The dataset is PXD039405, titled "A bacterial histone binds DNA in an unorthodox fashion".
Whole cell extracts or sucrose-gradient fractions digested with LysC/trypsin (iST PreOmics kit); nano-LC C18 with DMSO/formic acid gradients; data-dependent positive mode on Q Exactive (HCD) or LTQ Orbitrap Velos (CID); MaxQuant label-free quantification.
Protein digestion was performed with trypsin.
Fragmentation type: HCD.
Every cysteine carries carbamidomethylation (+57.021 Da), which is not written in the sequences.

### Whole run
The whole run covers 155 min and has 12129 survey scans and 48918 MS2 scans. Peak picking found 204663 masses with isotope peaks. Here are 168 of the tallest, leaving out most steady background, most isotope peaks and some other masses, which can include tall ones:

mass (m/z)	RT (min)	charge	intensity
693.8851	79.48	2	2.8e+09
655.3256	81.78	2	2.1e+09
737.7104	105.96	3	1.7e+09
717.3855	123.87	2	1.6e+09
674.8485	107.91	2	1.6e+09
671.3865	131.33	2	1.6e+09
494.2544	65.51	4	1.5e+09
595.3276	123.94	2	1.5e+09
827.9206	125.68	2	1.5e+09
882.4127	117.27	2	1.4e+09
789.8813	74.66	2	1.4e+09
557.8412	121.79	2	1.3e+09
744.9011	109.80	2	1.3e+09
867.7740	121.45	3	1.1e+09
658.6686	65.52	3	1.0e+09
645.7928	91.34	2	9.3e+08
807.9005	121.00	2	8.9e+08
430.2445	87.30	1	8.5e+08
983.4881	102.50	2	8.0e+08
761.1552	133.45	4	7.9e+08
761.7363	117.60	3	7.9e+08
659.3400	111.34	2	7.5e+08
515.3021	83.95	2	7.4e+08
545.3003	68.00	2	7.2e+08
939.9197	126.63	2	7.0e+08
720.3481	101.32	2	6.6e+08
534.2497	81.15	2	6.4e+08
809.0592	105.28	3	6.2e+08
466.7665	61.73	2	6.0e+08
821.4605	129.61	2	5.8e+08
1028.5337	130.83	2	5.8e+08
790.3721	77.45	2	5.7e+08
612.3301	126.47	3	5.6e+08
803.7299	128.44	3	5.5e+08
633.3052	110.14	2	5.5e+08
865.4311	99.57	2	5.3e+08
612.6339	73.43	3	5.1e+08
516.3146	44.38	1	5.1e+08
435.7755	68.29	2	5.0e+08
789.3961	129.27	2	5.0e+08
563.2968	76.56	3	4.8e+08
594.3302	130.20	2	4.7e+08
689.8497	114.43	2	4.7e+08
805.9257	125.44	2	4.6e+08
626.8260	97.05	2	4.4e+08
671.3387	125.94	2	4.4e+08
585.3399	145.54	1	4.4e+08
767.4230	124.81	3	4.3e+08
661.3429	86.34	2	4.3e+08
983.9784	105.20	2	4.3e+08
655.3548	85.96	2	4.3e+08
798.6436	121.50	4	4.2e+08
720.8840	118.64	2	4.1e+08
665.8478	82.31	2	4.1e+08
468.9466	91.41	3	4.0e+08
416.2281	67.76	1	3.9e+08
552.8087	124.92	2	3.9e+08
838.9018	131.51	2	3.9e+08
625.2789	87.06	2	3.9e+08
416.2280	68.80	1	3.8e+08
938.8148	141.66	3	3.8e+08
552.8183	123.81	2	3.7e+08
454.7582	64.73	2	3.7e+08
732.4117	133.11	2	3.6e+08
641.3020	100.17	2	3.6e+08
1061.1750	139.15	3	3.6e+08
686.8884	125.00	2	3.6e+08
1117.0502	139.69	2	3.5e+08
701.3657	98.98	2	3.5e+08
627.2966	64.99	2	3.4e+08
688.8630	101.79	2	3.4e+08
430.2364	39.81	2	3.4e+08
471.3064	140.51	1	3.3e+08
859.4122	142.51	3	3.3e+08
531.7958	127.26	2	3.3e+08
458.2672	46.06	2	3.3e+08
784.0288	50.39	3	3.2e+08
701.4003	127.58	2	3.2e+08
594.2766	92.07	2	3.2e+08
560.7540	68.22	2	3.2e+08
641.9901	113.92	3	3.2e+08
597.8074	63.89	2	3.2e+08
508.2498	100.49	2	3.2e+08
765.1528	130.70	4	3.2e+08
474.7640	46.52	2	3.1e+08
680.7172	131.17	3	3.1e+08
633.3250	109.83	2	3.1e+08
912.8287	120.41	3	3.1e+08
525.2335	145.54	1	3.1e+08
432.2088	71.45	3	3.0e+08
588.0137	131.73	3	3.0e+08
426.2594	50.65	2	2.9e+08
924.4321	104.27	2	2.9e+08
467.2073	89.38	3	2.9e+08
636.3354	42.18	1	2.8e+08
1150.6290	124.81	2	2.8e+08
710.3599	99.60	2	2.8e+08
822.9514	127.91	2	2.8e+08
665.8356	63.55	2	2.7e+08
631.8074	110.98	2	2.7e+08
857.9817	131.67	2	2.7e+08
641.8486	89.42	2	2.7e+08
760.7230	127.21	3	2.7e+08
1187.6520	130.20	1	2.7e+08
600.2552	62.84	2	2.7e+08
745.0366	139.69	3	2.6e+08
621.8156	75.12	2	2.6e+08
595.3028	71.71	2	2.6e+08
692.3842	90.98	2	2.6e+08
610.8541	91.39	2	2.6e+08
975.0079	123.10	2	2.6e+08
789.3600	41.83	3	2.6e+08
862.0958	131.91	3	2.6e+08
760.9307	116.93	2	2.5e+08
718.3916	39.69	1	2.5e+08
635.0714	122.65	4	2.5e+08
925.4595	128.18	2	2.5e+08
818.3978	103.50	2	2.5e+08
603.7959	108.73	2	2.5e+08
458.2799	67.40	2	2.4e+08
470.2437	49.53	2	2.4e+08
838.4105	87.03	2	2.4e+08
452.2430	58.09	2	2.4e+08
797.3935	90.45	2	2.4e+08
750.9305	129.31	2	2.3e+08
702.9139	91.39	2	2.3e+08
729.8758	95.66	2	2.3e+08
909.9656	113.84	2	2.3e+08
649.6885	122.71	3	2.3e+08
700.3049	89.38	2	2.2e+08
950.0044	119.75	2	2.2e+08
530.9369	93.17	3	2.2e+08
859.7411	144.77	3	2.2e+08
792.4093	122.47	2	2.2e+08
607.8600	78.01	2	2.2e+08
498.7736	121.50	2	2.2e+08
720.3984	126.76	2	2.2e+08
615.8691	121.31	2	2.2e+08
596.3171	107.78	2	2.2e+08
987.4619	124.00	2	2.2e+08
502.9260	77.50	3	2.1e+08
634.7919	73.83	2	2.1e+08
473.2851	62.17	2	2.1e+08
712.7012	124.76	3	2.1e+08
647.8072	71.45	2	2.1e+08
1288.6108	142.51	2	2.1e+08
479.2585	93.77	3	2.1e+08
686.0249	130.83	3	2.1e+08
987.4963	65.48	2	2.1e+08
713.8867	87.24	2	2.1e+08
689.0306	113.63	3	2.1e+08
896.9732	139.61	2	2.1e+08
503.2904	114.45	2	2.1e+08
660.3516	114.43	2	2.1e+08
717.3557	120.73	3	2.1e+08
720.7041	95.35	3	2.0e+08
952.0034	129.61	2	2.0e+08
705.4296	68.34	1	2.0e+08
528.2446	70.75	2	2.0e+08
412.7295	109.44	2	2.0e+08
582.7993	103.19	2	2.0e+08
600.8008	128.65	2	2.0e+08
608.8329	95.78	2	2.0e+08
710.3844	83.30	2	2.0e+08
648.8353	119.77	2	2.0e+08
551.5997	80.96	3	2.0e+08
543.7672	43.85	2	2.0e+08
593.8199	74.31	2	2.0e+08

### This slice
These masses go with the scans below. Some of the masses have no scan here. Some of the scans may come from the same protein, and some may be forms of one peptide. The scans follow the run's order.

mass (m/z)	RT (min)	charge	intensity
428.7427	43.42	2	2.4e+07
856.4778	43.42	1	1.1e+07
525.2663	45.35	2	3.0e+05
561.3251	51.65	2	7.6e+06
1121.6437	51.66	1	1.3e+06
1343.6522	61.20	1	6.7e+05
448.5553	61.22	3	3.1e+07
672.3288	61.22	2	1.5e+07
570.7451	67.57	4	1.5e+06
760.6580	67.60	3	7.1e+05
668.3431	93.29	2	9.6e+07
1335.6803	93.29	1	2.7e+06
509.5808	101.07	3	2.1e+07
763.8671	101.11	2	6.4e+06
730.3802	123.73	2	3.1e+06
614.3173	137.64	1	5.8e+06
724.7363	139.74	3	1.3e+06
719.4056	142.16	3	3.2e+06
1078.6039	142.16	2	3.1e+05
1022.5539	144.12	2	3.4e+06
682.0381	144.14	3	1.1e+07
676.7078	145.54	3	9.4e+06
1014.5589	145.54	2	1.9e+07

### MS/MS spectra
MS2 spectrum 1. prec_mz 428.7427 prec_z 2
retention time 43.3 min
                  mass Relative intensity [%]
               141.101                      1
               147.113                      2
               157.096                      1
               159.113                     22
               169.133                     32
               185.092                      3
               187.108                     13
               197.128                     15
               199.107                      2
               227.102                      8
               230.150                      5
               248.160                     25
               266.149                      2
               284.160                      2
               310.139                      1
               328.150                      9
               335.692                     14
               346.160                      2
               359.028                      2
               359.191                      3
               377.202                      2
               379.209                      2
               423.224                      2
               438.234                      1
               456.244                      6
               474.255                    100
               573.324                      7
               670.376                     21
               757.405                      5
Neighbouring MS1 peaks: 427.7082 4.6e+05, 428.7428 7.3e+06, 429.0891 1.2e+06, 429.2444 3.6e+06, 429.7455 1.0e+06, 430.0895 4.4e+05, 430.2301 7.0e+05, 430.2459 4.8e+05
Peptide candidates:
* VSPVPETK: 0.99
Source protein: Bacterioferritin (bfr, Q6MMV9)
Labelled peaks: 147.113: y(1); 157.096: int SP-CO; 159.113: a(2); 169.133: int PV-CO; 185.092: int SP; 187.108: b(2); 197.128: int PV; 199.107: int PE-CO; 227.102: int PE; 230.150: y(2)-H2O; 248.160: y(2); 266.149: b(3)-H2O; 284.160: b(3); 310.139: int PET-H2O; 328.150: int PET; 335.692: y(6) 2+; 359.191: y(3)-H2O; 377.202: y(3); 379.209: y(7) 2+; 423.224: int PVPE; 456.244: y(4)-H2O; 474.255: y(4); 573.324: y(5); 670.376: y(6); 757.405: y(7)

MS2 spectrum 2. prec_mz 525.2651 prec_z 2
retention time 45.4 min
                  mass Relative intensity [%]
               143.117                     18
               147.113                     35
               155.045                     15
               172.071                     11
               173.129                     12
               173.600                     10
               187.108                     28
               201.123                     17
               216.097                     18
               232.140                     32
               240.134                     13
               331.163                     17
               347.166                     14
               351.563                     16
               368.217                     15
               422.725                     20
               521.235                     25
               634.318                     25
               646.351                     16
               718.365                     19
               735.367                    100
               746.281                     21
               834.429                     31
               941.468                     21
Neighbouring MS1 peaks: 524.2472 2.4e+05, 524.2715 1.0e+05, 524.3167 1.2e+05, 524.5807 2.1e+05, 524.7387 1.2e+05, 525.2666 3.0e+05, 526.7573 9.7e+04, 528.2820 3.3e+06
Peptide candidates:
* NTVTISSDGR: 0.99
Source protein: Membrane-bound lytic murein transglycosylase D (mltD, Q6MNV5)
Labelled peaks: 173.129: int TV-CO; 201.123: int TV; 216.097: b(2); 232.140: y(2); 347.166: y(3); 521.235: y(5); 634.318: y(6); 735.367: y(7); 834.429: y(8)

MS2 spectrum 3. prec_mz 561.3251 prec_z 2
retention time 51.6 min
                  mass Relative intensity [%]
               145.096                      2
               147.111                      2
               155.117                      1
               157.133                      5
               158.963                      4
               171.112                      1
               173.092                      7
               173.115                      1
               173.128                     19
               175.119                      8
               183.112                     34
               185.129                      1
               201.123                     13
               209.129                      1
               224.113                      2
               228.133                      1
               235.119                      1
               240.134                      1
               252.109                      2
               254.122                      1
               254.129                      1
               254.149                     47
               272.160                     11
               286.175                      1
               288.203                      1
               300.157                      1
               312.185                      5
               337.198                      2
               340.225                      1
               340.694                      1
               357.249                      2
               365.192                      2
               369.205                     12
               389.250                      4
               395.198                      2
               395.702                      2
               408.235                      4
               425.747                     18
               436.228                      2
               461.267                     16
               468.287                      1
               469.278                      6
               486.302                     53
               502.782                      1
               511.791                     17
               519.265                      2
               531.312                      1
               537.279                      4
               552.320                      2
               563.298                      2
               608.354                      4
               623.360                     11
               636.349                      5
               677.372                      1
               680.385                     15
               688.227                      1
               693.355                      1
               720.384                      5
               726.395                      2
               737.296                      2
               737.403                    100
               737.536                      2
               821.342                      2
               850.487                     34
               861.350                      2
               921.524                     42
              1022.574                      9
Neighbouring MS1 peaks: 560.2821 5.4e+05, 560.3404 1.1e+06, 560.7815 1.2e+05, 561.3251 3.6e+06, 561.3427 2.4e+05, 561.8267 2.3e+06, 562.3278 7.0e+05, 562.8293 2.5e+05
Peptide candidates:
* VTALGGHPTLR: 0.99
Source protein: Bacterioferritin (bfr, Q6MMV9)
Labelled peaks: 145.096: int TA-CO; 157.133: int AL-CO; 171.112: int LG; 173.092: int TA; 173.128: a(2); 175.119: y(1); 183.112: b(2)-H2O; 185.129: int AL; 201.123: b(2); 228.133: int LGG; 235.119: int HP; 252.109: int GGH; 254.149: b(3)-H2O; 272.160: b(3); 286.175: int TAL; 288.203: y(2); 312.185: y(5) 2+; 340.694: y(6) 2+; 365.192: int LGGH; 369.205: y(7) 2+; 389.250: y(3); 425.747: y(8) 2+; 461.267: y(9) 2+; 468.287: y(4)-H2O; 469.278: y(4)-NH3; 486.302: y(4); 502.782: y(10)-H2O 2+; 511.791: y(10) 2+; 552.320: precursor-H2O 2+; 608.354: a(7); 623.360: y(5); 636.349: b(7); 680.385: y(6); 720.384: y(7)-NH3; 737.403: y(7); 850.487: y(8); 921.524: y(9); 1022.574: y(10)

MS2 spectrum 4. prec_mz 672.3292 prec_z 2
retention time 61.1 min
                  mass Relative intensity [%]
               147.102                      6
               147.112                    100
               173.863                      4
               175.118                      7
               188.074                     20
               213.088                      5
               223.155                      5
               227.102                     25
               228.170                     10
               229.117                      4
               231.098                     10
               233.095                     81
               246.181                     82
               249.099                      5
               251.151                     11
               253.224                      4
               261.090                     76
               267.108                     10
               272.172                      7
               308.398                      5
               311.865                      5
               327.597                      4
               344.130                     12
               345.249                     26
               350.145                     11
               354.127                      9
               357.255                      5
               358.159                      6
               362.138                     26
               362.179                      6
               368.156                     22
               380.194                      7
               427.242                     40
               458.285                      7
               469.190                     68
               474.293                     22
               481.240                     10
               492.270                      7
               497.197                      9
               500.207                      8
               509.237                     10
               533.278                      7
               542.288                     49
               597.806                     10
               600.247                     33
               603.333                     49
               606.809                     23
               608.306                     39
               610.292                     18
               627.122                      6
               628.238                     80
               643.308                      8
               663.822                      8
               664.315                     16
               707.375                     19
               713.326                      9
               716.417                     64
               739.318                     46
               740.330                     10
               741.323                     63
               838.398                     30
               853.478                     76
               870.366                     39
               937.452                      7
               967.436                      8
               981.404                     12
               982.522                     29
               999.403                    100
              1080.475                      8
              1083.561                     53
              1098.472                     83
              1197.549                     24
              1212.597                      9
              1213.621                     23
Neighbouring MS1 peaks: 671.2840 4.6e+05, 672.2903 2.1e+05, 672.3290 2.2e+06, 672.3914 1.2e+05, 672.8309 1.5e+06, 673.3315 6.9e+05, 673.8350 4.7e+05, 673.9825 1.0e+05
Peptide candidates:
* METEHIEEVVK: 0.99
Source protein: Bacterioferritin (bfr, Q6MMV9)
Labelled peaks: 147.112: y(1); 213.088: int ET-H2O; 223.155: int HI-CO; 228.170: y(2)-H2O; 229.117: int EV; 231.098: int ET; 233.095: a(2); 246.181: y(2); 249.099: int EH-H2O; 251.151: int HI; 261.090: b(2); 267.108: int EH; 344.130: b(3)-H2O; 345.249: y(3); 350.145: int TEH-H2O; 358.159: int EEV; 362.138: b(3); 362.179: int EHI-H2O; 368.156: int TEH; 380.194: int EHI; 427.242: y(7) 2+; 474.293: y(4); 481.240: int TEHI; 497.197: int ETEH; 500.207: b(8) 2+; 509.237: int EHIE; 533.278: y(9)-H2O 2+; 542.288: y(9) 2+; 597.806: y(10)-H2O 2+; 600.247: a(5); 603.333: y(5); 606.809: y(10) 2+; 628.238: b(5); 713.326: a(6); 716.417: y(6); 741.323: b(6); 853.478: y(7); 870.366: b(7); 981.404: b(8)-H2O; 982.522: y(8); 999.403: b(8); 1080.475: b(9)-H2O; 1083.561: y(9); 1098.472: b(9); 1197.549: b(10)

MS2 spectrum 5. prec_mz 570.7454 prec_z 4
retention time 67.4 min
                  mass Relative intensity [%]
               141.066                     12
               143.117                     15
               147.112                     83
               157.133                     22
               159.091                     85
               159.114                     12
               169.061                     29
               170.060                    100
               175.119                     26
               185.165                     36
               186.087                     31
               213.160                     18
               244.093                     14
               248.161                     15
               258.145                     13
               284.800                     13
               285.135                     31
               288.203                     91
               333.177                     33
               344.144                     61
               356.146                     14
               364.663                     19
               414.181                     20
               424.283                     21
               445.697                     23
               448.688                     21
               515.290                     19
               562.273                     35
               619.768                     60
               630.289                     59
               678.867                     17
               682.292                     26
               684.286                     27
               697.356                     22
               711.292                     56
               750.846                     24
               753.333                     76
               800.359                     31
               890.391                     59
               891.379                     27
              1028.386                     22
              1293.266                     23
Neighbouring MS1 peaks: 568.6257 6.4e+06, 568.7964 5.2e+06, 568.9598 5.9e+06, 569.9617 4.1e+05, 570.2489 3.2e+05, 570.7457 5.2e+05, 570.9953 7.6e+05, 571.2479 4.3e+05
Peptide candidates:
* WFHEQANEGYQHASMMGEK: 0.90
Source protein: Bacterioferritin (bfr, Q6MMV9)
Labelled peaks: 147.112: y(1); 159.091: imm(W); 186.087: int AN; 244.093: int NE; 258.145: y(2)-H2O; 285.135: int FH; 333.177: y(3); 356.146: b(5)-NH3 2+; 364.663: b(5) 2+; 414.181: int FHE; 445.697: y(8) 2+; 448.688: b(7)-NH3 2+; 619.768: y(11) 2+; 682.292: y(6); 684.286: y(12) 2+; 711.292: b(5)-NH3; 753.333: y(7); 890.391: y(8)

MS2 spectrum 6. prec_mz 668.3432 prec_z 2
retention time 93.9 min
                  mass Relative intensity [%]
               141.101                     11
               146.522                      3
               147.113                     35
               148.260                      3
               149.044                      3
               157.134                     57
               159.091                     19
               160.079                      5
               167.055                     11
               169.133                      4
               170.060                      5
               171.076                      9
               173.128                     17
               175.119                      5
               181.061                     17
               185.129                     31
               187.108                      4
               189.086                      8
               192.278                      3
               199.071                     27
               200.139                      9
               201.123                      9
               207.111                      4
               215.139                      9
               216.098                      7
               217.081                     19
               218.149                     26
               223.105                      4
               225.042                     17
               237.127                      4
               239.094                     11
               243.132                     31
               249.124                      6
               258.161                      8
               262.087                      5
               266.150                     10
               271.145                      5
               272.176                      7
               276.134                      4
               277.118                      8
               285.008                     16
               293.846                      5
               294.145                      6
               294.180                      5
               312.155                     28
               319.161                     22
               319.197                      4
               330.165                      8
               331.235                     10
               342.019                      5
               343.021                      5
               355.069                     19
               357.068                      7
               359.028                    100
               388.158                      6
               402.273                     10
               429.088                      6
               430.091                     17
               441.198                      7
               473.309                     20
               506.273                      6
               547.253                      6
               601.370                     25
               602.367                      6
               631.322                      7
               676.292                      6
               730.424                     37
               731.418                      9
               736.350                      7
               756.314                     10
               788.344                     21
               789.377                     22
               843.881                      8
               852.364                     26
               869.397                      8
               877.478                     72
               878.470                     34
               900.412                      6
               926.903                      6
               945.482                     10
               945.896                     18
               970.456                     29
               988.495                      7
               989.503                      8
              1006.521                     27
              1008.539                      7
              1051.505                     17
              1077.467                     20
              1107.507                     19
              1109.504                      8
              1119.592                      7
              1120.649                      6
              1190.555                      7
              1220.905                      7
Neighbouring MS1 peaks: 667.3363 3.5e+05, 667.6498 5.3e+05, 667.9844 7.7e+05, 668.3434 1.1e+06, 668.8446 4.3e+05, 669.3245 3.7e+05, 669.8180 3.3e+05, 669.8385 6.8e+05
Peptide candidates:
* ESLEFEQAALAK: 0.99
Source protein: Bacterioferritin (bfr, Q6MMV9)
Labelled peaks: 147.113: y(1); 189.086: a(2); 199.071: b(2)-H2O; 200.139: y(2)-H2O; 201.123: y(2)-NH3; 217.081: b(2); 218.149: y(2); 312.155: b(3)-H2O; 330.165: b(3); 331.235: y(3); 402.273: y(4); 441.198: b(4)-H2O; 473.309: y(5); 601.370: y(6); 877.478: y(8); 988.495: y(9)-H2O; 989.503: y(9)-NH3; 1006.521: y(9); 1119.592: y(10)

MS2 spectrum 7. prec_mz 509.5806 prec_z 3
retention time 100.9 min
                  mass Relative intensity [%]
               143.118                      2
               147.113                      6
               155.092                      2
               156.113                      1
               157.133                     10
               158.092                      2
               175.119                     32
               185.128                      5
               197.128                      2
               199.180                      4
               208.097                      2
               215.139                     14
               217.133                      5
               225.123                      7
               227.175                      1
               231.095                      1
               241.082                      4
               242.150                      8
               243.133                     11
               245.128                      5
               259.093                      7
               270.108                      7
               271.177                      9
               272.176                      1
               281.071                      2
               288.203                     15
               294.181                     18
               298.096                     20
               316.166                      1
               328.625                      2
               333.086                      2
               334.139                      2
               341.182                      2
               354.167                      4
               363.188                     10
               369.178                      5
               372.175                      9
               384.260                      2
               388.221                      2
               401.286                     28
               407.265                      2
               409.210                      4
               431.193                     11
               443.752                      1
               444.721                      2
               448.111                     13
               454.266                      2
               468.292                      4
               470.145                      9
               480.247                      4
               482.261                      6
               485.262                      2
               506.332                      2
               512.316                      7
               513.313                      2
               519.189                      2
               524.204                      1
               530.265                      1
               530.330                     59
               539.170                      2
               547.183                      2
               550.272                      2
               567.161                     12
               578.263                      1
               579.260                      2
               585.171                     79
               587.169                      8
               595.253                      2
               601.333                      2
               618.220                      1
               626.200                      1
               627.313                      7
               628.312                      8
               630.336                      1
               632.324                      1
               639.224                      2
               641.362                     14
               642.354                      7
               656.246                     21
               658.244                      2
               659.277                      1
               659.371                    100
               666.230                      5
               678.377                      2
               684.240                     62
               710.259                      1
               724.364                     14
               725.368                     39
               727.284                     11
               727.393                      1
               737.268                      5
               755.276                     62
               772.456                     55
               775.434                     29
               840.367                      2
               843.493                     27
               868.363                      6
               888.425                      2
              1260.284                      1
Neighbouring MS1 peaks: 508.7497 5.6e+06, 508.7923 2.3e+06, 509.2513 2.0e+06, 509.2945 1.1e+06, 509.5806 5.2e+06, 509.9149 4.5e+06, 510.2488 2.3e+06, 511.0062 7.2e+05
Peptide candidates:
* HCGDDVALEELIR: 0.99
Source protein: Bacterioferritin (bfr, Q6MMV9)
Labelled peaks: 157.133: int AL-CO; 158.092: y(1)-NH3; 175.119: y(1); 185.128: int AL; 199.180: int LI-CO; 215.139: int LE-CO; 225.123: int LE-H2O; 227.175: int LI; 231.095: int EE-CO; 241.082: int EE-H2O; 243.133: int LE; 259.093: int EE; 271.177: y(2)-NH3; 288.203: y(2); 298.096: b(2); 333.086: int CGD; 354.167: int LEE-H2O; 372.175: int LEE; 384.260: y(3)-NH3; 401.286: y(3); 448.111: int CGDD; 470.145: b(4); 485.262: int LEEL; 512.316: y(4)-H2O; 530.330: y(4); 567.161: b(5)-H2O; 585.171: b(5); 641.362: y(5)-H2O; 656.246: a(6); 659.371: y(5); 666.230: b(6)-H2O; 684.240: b(6); 727.284: a(7); 737.268: b(7)-H2O; 755.276: b(7); 772.456: y(6); 840.367: a(8); 843.493: y(7); 868.363: b(8)

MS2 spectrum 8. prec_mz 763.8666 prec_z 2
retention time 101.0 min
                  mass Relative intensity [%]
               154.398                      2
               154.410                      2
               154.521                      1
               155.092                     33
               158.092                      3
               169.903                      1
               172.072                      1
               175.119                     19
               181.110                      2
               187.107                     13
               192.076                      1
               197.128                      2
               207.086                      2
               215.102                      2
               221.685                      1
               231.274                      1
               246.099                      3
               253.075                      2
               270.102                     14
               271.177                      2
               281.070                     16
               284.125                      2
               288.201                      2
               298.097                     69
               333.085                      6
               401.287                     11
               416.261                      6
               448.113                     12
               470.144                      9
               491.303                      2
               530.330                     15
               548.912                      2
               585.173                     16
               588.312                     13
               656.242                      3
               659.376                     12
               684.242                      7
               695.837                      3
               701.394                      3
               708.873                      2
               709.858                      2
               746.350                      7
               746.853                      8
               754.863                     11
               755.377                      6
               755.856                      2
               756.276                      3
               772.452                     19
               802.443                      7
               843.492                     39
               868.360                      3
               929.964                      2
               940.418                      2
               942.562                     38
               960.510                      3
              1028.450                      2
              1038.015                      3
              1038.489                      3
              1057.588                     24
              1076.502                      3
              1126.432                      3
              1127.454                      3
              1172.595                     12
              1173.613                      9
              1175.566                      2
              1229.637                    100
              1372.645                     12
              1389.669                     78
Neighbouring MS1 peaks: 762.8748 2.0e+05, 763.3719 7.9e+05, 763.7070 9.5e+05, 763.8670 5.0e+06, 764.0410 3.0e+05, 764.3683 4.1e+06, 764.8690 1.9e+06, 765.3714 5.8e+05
Same neutral mass as scan 7, at another charge and at about the same time. The peaks in common include that scan's b(8), y(1), y(2), y(3), y(4), y(5), y(6) and y(7).
Peptide candidates:
* HCGDDVALEELIR: 0.99
Source protein: Bacterioferritin (bfr, Q6MMV9)
Labelled peaks: 158.092: y(1)-NH3; 175.119: y(1); 270.102: a(2); 271.177: y(2)-NH3; 288.201: y(2); 298.097: b(2); 333.085: int CGD; 401.287: y(3); 448.113: int CGDD; 470.144: b(4); 530.330: y(4); 585.173: b(5); 656.242: a(6); 659.376: y(5); 684.242: b(6); 754.863: precursor-H2O 2+; 772.452: y(6); 843.492: y(7); 868.360: b(8); 942.562: y(8); 1057.588: y(9); 1229.637: y(11); 1372.645: y(12)-NH3; 1389.669: y(12)
Likely co-fragmented peptide: DVSLDRPVDDESGTTLGDLQR (3+), giving 215.102: b(2); 416.261: y(3); 588.312: y(5); 701.394: y(6); 802.443: y(7); 960.510: y(9)

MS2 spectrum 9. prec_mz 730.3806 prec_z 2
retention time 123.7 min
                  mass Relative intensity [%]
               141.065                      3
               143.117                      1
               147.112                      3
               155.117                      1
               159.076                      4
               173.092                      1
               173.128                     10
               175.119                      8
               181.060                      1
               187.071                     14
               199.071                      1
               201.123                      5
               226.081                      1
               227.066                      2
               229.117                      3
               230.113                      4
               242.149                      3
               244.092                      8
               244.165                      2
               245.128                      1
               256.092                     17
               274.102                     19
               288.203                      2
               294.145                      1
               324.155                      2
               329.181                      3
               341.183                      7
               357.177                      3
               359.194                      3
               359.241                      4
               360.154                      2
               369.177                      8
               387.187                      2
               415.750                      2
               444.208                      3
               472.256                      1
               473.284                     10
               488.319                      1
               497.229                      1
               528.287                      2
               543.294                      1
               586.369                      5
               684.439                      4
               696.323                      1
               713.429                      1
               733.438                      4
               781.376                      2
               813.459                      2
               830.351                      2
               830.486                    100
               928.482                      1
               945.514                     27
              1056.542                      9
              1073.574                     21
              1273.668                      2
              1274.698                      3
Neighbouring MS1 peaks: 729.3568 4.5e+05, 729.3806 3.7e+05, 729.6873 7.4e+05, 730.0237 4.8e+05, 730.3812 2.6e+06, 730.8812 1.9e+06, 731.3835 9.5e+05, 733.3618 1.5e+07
Peptide candidates:
* GQ(deam)SLQDPFLNALR: 0.98
Source protein: RNA-binding protein Hfq (hfq, P0A6X5, Escherichia coli)
Labelled peaks: 159.076: a(2); 173.128: int SL-CO; 175.119: y(1); 187.071: b(2); 201.123: int SL; 242.149: int LQ; 244.092: int QD; 245.128: int PF; 256.092: b(3)-H2O; 274.102: b(3); 288.203: y(2); 329.181: int SLQ; 357.177: int LQD; 359.194: a(4); 359.241: y(3); 360.154: int DPF; 369.177: b(4)-H2O; 387.187: b(4); 415.750: y(7) 2+; 444.208: int SLQD; 472.256: int PFLN; 473.284: y(4); 497.229: b(5)-H2O; 528.287: y(9)-H2O 2+; 543.294: int PFLNA; 586.369: y(5); 733.438: y(6); 813.459: y(7)-NH3; 830.486: y(7); 928.482: y(8)-NH3; 945.514: y(8); 1056.542: y(9)-NH3; 1073.574: y(9)

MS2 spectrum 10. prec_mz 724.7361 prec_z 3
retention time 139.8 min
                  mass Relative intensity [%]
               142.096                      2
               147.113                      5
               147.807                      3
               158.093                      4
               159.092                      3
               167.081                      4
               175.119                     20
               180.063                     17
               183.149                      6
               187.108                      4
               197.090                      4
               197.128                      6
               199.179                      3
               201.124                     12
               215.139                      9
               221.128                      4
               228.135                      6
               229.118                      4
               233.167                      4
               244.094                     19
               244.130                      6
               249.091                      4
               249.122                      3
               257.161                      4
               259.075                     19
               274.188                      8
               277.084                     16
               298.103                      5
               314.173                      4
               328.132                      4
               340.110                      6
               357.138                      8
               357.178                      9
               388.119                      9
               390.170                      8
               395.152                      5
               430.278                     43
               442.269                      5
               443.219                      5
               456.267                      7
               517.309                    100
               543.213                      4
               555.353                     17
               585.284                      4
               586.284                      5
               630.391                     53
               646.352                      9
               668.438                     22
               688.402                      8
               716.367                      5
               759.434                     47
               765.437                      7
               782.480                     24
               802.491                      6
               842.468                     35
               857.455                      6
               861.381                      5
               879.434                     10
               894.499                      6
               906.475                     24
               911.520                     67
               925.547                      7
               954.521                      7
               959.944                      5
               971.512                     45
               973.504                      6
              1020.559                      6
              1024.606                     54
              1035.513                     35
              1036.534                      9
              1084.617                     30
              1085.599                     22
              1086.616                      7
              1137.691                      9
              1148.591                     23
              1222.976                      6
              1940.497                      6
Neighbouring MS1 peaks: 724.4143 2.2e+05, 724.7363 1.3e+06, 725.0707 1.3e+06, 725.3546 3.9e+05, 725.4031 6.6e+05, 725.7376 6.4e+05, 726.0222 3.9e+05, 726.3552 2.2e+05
Peptide candidates:
* KVVDLLNEIIEM(ox)EISGVVR: 0.99
Source protein: Bacterioferritin (bfr, Q6MMV9)
Labelled peaks: 158.093: y(1)-NH3; 175.119: y(1); 201.124: int IS; 228.135: int LN; 229.118: int DL; 244.094: int NE; 244.130: int SGV; 249.091: int EM(ox)-CO; 257.161: y(2)-NH3; 259.075: int EM(ox)-H2O; 274.188: y(2); 277.084: int EM(ox); 314.173: int VVD; 357.178: int LNE; 390.170: int IEM(ox); 430.278: y(4); 442.269: b(4); 456.267: b(8) 2+; 517.309: y(5); 555.353: b(5); 630.391: y(6); 668.438: b(6); 759.434: y(7); 782.480: b(7); 857.455: y(15)-NH3 2+; 894.499: b(8)-NH3; 906.475: y(8); 911.520: b(8); 971.512: y(9)-CH4SO; 1024.606: b(9); 1035.513: y(9); 1137.691: b(10); 1148.591: y(10)

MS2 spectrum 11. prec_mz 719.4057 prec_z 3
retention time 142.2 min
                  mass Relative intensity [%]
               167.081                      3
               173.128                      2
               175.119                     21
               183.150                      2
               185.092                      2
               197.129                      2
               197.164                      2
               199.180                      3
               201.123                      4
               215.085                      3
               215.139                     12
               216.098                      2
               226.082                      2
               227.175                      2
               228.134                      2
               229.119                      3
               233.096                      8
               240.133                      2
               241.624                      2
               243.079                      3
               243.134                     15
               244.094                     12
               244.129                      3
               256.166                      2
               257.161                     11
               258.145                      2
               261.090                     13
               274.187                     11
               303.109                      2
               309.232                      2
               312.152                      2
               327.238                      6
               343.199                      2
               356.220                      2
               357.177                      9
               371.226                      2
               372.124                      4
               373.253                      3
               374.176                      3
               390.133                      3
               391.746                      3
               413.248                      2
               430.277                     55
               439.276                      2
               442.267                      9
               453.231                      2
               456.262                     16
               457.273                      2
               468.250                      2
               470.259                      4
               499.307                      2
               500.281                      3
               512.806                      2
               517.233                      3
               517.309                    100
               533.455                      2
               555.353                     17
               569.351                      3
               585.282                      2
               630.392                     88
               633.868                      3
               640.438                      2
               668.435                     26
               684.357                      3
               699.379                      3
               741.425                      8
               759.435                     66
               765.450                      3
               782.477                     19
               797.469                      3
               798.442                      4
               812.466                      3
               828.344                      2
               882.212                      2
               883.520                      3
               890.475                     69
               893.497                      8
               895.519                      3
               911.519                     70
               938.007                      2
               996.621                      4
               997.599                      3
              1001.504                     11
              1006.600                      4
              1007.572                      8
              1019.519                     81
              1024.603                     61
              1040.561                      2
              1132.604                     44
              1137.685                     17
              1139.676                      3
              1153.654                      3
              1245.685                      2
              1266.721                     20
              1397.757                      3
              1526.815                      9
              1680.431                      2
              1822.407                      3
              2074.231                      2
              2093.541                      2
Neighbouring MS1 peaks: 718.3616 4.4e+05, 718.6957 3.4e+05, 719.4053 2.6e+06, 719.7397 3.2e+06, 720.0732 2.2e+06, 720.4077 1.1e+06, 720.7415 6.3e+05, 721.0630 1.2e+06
Relative to scan 10, the neutral mass is about 15.99 Da lighter. The peaks in common include scan 10's b(9), b(10), y(1), y(2), y(4), y(5), y(6) and y(7). Moved by the same mass: scan 10's y(8) to 890.475, y(9) to 1019.519, y(10) to 1132.604.
Peptide candidates:
* KVVDLLNEIIEMEISGVVR: 0.99
Source protein: Bacterioferritin (bfr, Q6MMV9)
Labelled peaks: 173.128: int IS-CO; 175.119: y(1); 199.180: int LL-CO; 201.123: int IS; 215.139: int EI-CO; 216.098: int NE-CO; 226.082: int NE-H2O; 227.175: int LL; 228.134: int LN; 229.119: int DL; 233.096: int EM-CO; 240.133: int ISG-H2O; 243.079: int EM-H2O; 243.134: int EI; 244.094: int NE; 244.129: int SGV; 256.166: int GVV; 257.161: y(2)-NH3; 258.145: int ISG; 261.090: int EM; 274.187: y(2); 309.232: b(3)-H2O; 327.238: b(3); 343.199: int SGVV; 356.220: int EII; 357.177: int LNE; 372.124: int EME-H2O; 373.253: y(3); 374.176: int IEM; 390.133: int EME; 391.746: b(7) 2+; 413.248: y(4)-NH3; 430.277: y(4); 442.267: b(4); 456.262: b(8) 2+; 470.259: int LLNE; 500.281: y(5)-NH3; 512.806: b(9) 2+; 517.309: y(5); 555.353: b(5); 569.351: b(10) 2+; 630.392: y(6); 633.868: b(11) 2+; 640.438: a(6); 668.435: b(6); 741.425: y(7)-H2O; 759.435: y(7); 765.450: b(7)-NH3; 782.477: b(7); 883.520: a(8); 890.475: y(8); 893.497: b(8)-H2O; 911.519: b(8); 1001.504: y(9)-H2O; 1006.600: b(9)-H2O; 1007.572: b(9)-NH3; 1019.519: y(9); 1024.603: b(9); 1132.604: y(10); 1137.685: b(10); 1245.685: y(11); 1266.721: b(11); 1397.757: b(12); 1526.815: b(13)

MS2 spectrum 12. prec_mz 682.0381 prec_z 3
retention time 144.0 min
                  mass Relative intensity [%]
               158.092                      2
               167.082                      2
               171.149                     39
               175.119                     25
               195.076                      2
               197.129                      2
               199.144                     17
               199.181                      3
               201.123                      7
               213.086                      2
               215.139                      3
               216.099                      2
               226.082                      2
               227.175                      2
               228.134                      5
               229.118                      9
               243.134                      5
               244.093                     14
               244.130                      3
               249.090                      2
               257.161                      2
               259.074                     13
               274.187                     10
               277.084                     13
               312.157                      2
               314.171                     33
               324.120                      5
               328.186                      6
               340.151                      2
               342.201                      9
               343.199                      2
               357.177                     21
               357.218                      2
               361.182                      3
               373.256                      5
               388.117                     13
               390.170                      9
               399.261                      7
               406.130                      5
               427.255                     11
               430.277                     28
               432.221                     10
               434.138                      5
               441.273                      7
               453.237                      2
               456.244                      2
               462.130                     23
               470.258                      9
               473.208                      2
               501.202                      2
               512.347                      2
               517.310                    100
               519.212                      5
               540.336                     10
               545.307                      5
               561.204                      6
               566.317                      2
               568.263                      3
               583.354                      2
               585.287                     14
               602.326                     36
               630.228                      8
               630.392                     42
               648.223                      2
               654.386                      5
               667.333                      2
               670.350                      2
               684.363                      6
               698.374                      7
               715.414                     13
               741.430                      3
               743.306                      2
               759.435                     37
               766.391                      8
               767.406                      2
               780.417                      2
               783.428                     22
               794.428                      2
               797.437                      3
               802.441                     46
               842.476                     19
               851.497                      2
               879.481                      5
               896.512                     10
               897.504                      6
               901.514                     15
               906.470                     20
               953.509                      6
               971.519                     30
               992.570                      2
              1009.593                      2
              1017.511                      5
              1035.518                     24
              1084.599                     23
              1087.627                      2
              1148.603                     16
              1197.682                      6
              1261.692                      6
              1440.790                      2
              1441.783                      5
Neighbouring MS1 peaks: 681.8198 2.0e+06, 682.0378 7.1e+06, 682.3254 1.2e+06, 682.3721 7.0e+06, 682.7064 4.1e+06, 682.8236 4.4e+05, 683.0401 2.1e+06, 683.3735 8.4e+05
Against scan 10, the neutral mass is about 128.09 Da lighter. Shared peaks include that scan's y(2), y(4), y(5), y(6), y(7), y(8), y(9) and y(10). Moved by the same mass: scan 10's b(4) to 314.171 (b(3) here), b(5) to 427.255 (b(4) here), b(6) to 540.336 (b(5) here), b(7) to 654.386 (b(6) here), b(8) to 783.428 (b(7) here).
Peptide candidates:
* VVDLLNEIIEM(ox)EISGVVR: 0.99
Source protein: Bacterioferritin (bfr, Q6MMV9)
Labelled peaks: 158.092: y(1)-NH3; 171.149: a(2); 175.119: y(1); 199.144: b(2); 199.181: int LL-CO; 201.123: int IS; 215.139: int EI-CO; 216.099: int NE-CO; 226.082: int NE-H2O; 227.175: int LL; 228.134: int LN; 229.118: int DL; 243.134: int EI; 244.093: int NE; 244.130: int SGV; 249.090: int EM(ox)-CO; 257.161: y(2)-NH3; 259.074: int EM(ox)-H2O; 274.187: y(2); 277.084: int EM(ox); 314.171: b(3); 328.186: int VDL; 342.201: int DLL; 343.199: int SGVV; 357.177: int LNE; 373.256: y(3); 388.117: int EM(ox)E-H2O; 390.170: int IEM(ox); 399.261: a(4); 406.130: int EM(ox)E; 427.255: b(4); 430.277: y(4); 441.273: int VDLL; 456.244: int DLLN; 470.258: int LLNE; 512.347: a(5); 517.310: y(5); 519.212: int IEM(ox)E; 540.336: b(5); 630.392: y(6); 654.386: b(6); 741.430: y(7)-H2O; 759.435: y(7); 766.391: b(7)-NH3; 783.428: b(7); 842.476: y(8)-CH4SO; 879.481: b(8)-NH3; 896.512: b(8); 906.470: y(8); 971.519: y(9)-CH4SO; 992.570: b(9)-NH3; 1009.593: b(9); 1017.511: y(9)-H2O; 1035.518: y(9); 1084.599: y(10)-CH4SO; 1148.603: y(10); 1197.682: y(11)-CH4SO; 1261.692: y(11)

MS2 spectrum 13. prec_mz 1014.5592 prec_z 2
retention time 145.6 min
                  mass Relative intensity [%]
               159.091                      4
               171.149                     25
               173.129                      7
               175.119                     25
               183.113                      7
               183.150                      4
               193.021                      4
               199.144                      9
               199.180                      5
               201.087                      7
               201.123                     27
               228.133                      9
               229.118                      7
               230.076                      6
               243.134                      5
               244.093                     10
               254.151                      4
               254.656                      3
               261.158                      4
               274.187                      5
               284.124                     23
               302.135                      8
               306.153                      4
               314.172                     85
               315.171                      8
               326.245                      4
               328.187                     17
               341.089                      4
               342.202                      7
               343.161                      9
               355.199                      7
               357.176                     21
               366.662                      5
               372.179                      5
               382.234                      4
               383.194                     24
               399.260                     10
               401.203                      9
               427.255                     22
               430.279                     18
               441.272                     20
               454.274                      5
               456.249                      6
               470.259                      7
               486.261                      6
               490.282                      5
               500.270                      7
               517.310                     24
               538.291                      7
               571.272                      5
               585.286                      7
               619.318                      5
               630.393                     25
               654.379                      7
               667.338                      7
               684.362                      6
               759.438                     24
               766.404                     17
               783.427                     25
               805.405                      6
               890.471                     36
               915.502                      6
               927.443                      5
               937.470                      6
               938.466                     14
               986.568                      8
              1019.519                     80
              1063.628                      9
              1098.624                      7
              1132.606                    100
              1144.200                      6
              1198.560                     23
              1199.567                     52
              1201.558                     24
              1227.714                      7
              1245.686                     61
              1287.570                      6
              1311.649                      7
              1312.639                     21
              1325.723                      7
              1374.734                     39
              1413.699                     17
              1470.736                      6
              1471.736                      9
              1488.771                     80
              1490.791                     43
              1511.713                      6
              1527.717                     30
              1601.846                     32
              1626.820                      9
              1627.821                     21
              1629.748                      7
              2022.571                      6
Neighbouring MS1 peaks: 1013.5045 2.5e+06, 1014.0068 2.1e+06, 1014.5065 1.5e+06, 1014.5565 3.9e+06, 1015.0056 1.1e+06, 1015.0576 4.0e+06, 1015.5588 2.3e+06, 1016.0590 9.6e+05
Against scan 12, this peptide measures about 15.99 Da lighter. Recurring here: scan 12's b(6), b(7), y(1), y(2), y(4), y(5), y(6) and y(7). Moved by the same mass: scan 12's y(8) to 890.471, y(9) to 1019.519, y(10) to 1132.606, y(11) to 1245.686.
Peptide candidates:
* VVDLLNEIIEMEISGVVR: 0.99
Source protein: Bacterioferritin (bfr, Q6MMV9)
Labelled peaks: 171.149: a(2); 173.129: int IS-CO; 175.119: y(1); 183.113: int IS-H2O; 199.144: b(2); 201.123: int IS; 228.133: int LN; 229.118: int DL; 243.134: int EI; 244.093: int NE; 274.187: y(2); 314.172: b(3); 328.187: int VDL; 342.202: int DLL; 357.176: int LNE; 399.260: a(4); 427.255: b(4); 430.279: y(4); 441.272: int VDLL; 456.249: int DLLN; 470.259: int LLNE; 517.310: y(5); 630.393: y(6); 654.379: b(6); 759.438: y(7); 766.404: b(7)-NH3; 783.427: b(7); 890.471: y(8); 1019.519: y(9); 1132.606: y(10); 1245.686: y(11); 1374.734: y(12); 1471.736: y(13)-NH3; 1488.771: y(13); 1601.846: y(14)

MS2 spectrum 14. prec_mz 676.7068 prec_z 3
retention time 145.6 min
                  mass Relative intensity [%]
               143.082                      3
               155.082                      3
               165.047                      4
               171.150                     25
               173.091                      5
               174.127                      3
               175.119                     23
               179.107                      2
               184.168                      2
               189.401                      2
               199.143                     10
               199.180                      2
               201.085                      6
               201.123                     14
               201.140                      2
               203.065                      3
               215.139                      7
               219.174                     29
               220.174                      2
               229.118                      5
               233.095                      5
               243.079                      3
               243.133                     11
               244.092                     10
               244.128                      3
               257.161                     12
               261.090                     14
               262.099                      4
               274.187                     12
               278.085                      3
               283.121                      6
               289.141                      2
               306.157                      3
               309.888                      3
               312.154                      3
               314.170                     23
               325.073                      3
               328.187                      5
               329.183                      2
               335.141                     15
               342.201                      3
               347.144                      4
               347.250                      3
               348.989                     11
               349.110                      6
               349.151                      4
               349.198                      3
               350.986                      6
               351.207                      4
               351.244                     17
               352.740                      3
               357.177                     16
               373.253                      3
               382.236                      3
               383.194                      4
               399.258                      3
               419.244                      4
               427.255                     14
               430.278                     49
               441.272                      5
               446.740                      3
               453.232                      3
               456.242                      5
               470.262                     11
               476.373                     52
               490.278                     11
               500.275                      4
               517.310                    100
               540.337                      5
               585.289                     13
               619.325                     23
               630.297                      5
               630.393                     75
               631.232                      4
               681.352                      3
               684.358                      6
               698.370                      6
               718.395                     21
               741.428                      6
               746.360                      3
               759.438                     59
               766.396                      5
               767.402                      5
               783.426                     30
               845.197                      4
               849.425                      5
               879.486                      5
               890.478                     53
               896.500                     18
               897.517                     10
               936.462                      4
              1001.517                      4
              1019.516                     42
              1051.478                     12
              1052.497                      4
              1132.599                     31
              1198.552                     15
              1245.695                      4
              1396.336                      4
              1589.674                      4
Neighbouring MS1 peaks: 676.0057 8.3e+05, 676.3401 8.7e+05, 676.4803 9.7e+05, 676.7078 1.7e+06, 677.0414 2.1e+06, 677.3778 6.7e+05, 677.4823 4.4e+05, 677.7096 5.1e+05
The same neutral mass as scan 13, at another charge and at about the same time. Recurring here: scan 13's y(4), y(5), y(6), y(7), y(8), y(9), y(10) and y(11).
Peptide candidates:
* VVDLLNEIIEMEISGVVR: 0.99
Source protein: Bacterioferritin (bfr, Q6MMV9)
Labelled peaks: 171.150: a(2); 175.119: y(1); 199.143: b(2); 201.123: int IS; 215.139: int EI-CO; 229.118: int DL; 233.095: int EM-CO; 243.079: int EM-H2O; 243.133: int EI; 244.092: int NE; 244.128: int SGV; 257.161: y(2)-NH3; 261.090: int EM; 274.187: y(2); 314.170: b(3); 328.187: int VDL; 342.201: int DLL; 357.177: int LNE; 373.253: y(3); 399.258: a(4); 427.255: b(4); 430.278: y(4); 441.272: int VDLL; 456.242: int DLLN; 470.262: int LLNE; 500.275: y(5)-NH3; 517.310: y(5); 540.337: b(5); 630.393: y(6); 741.428: y(7)-H2O; 759.438: y(7); 766.396: b(7)-NH3; 783.426: b(7); 879.486: b(8)-NH3; 890.478: y(8); 896.500: b(8); 1001.517: y(9)-H2O; 1019.516: y(9); 1132.599: y(10); 1245.695: y(11)

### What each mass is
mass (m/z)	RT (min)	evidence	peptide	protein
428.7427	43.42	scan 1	VSPVPETK	bfr
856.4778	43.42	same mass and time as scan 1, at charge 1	VSPVPETK	bfr
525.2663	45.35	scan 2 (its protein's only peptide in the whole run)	NTVTISSDGR	mltD (rests on one peptide)
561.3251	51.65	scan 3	VTALGGHPTLR	bfr
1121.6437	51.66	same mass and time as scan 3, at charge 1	VTALGGHPTLR	bfr
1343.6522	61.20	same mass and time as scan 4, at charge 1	METEHIEEVVK	bfr
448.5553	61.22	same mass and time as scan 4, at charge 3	METEHIEEVVK	bfr
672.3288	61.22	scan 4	METEHIEEVVK	bfr
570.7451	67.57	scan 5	WFHEQANEGYQHASMMGEK	bfr
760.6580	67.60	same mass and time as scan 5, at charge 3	WFHEQANEGYQHASMMGEK	bfr
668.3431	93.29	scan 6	ESLEFEQAALAK	bfr
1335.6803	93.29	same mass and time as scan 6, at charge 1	ESLEFEQAALAK	bfr
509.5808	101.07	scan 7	HCGDDVALEELIR	bfr
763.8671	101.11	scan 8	HCGDDVALEELIR	bfr
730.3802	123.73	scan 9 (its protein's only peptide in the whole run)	GQ(deam)SLQDPFLNALR	hfq (rests on one peptide)
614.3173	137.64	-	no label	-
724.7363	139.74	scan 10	KVVDLLNEIIEM(ox)EISGVVR	bfr
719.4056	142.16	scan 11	KVVDLLNEIIEMEISGVVR	bfr
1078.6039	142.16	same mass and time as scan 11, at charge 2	KVVDLLNEIIEMEISGVVR	bfr
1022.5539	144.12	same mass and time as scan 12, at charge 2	VVDLLNEIIEM(ox)EISGVVR	bfr
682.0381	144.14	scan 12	VVDLLNEIIEM(ox)EISGVVR	bfr
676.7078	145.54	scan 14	VVDLLNEIIEMEISGVVR	bfr
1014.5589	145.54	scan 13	VVDLLNEIIEMEISGVVR	bfr

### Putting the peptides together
- Scans 1, 3, 4, 5, 6, 7, 8, 10, 11, 12, 13 and 14: 8 peptides of Bacterioferritin (bfr, Q6MMV9). These scans cover residues 7-25, 44-81, 91-102, 109-121 and 126-136 of its 142 residues.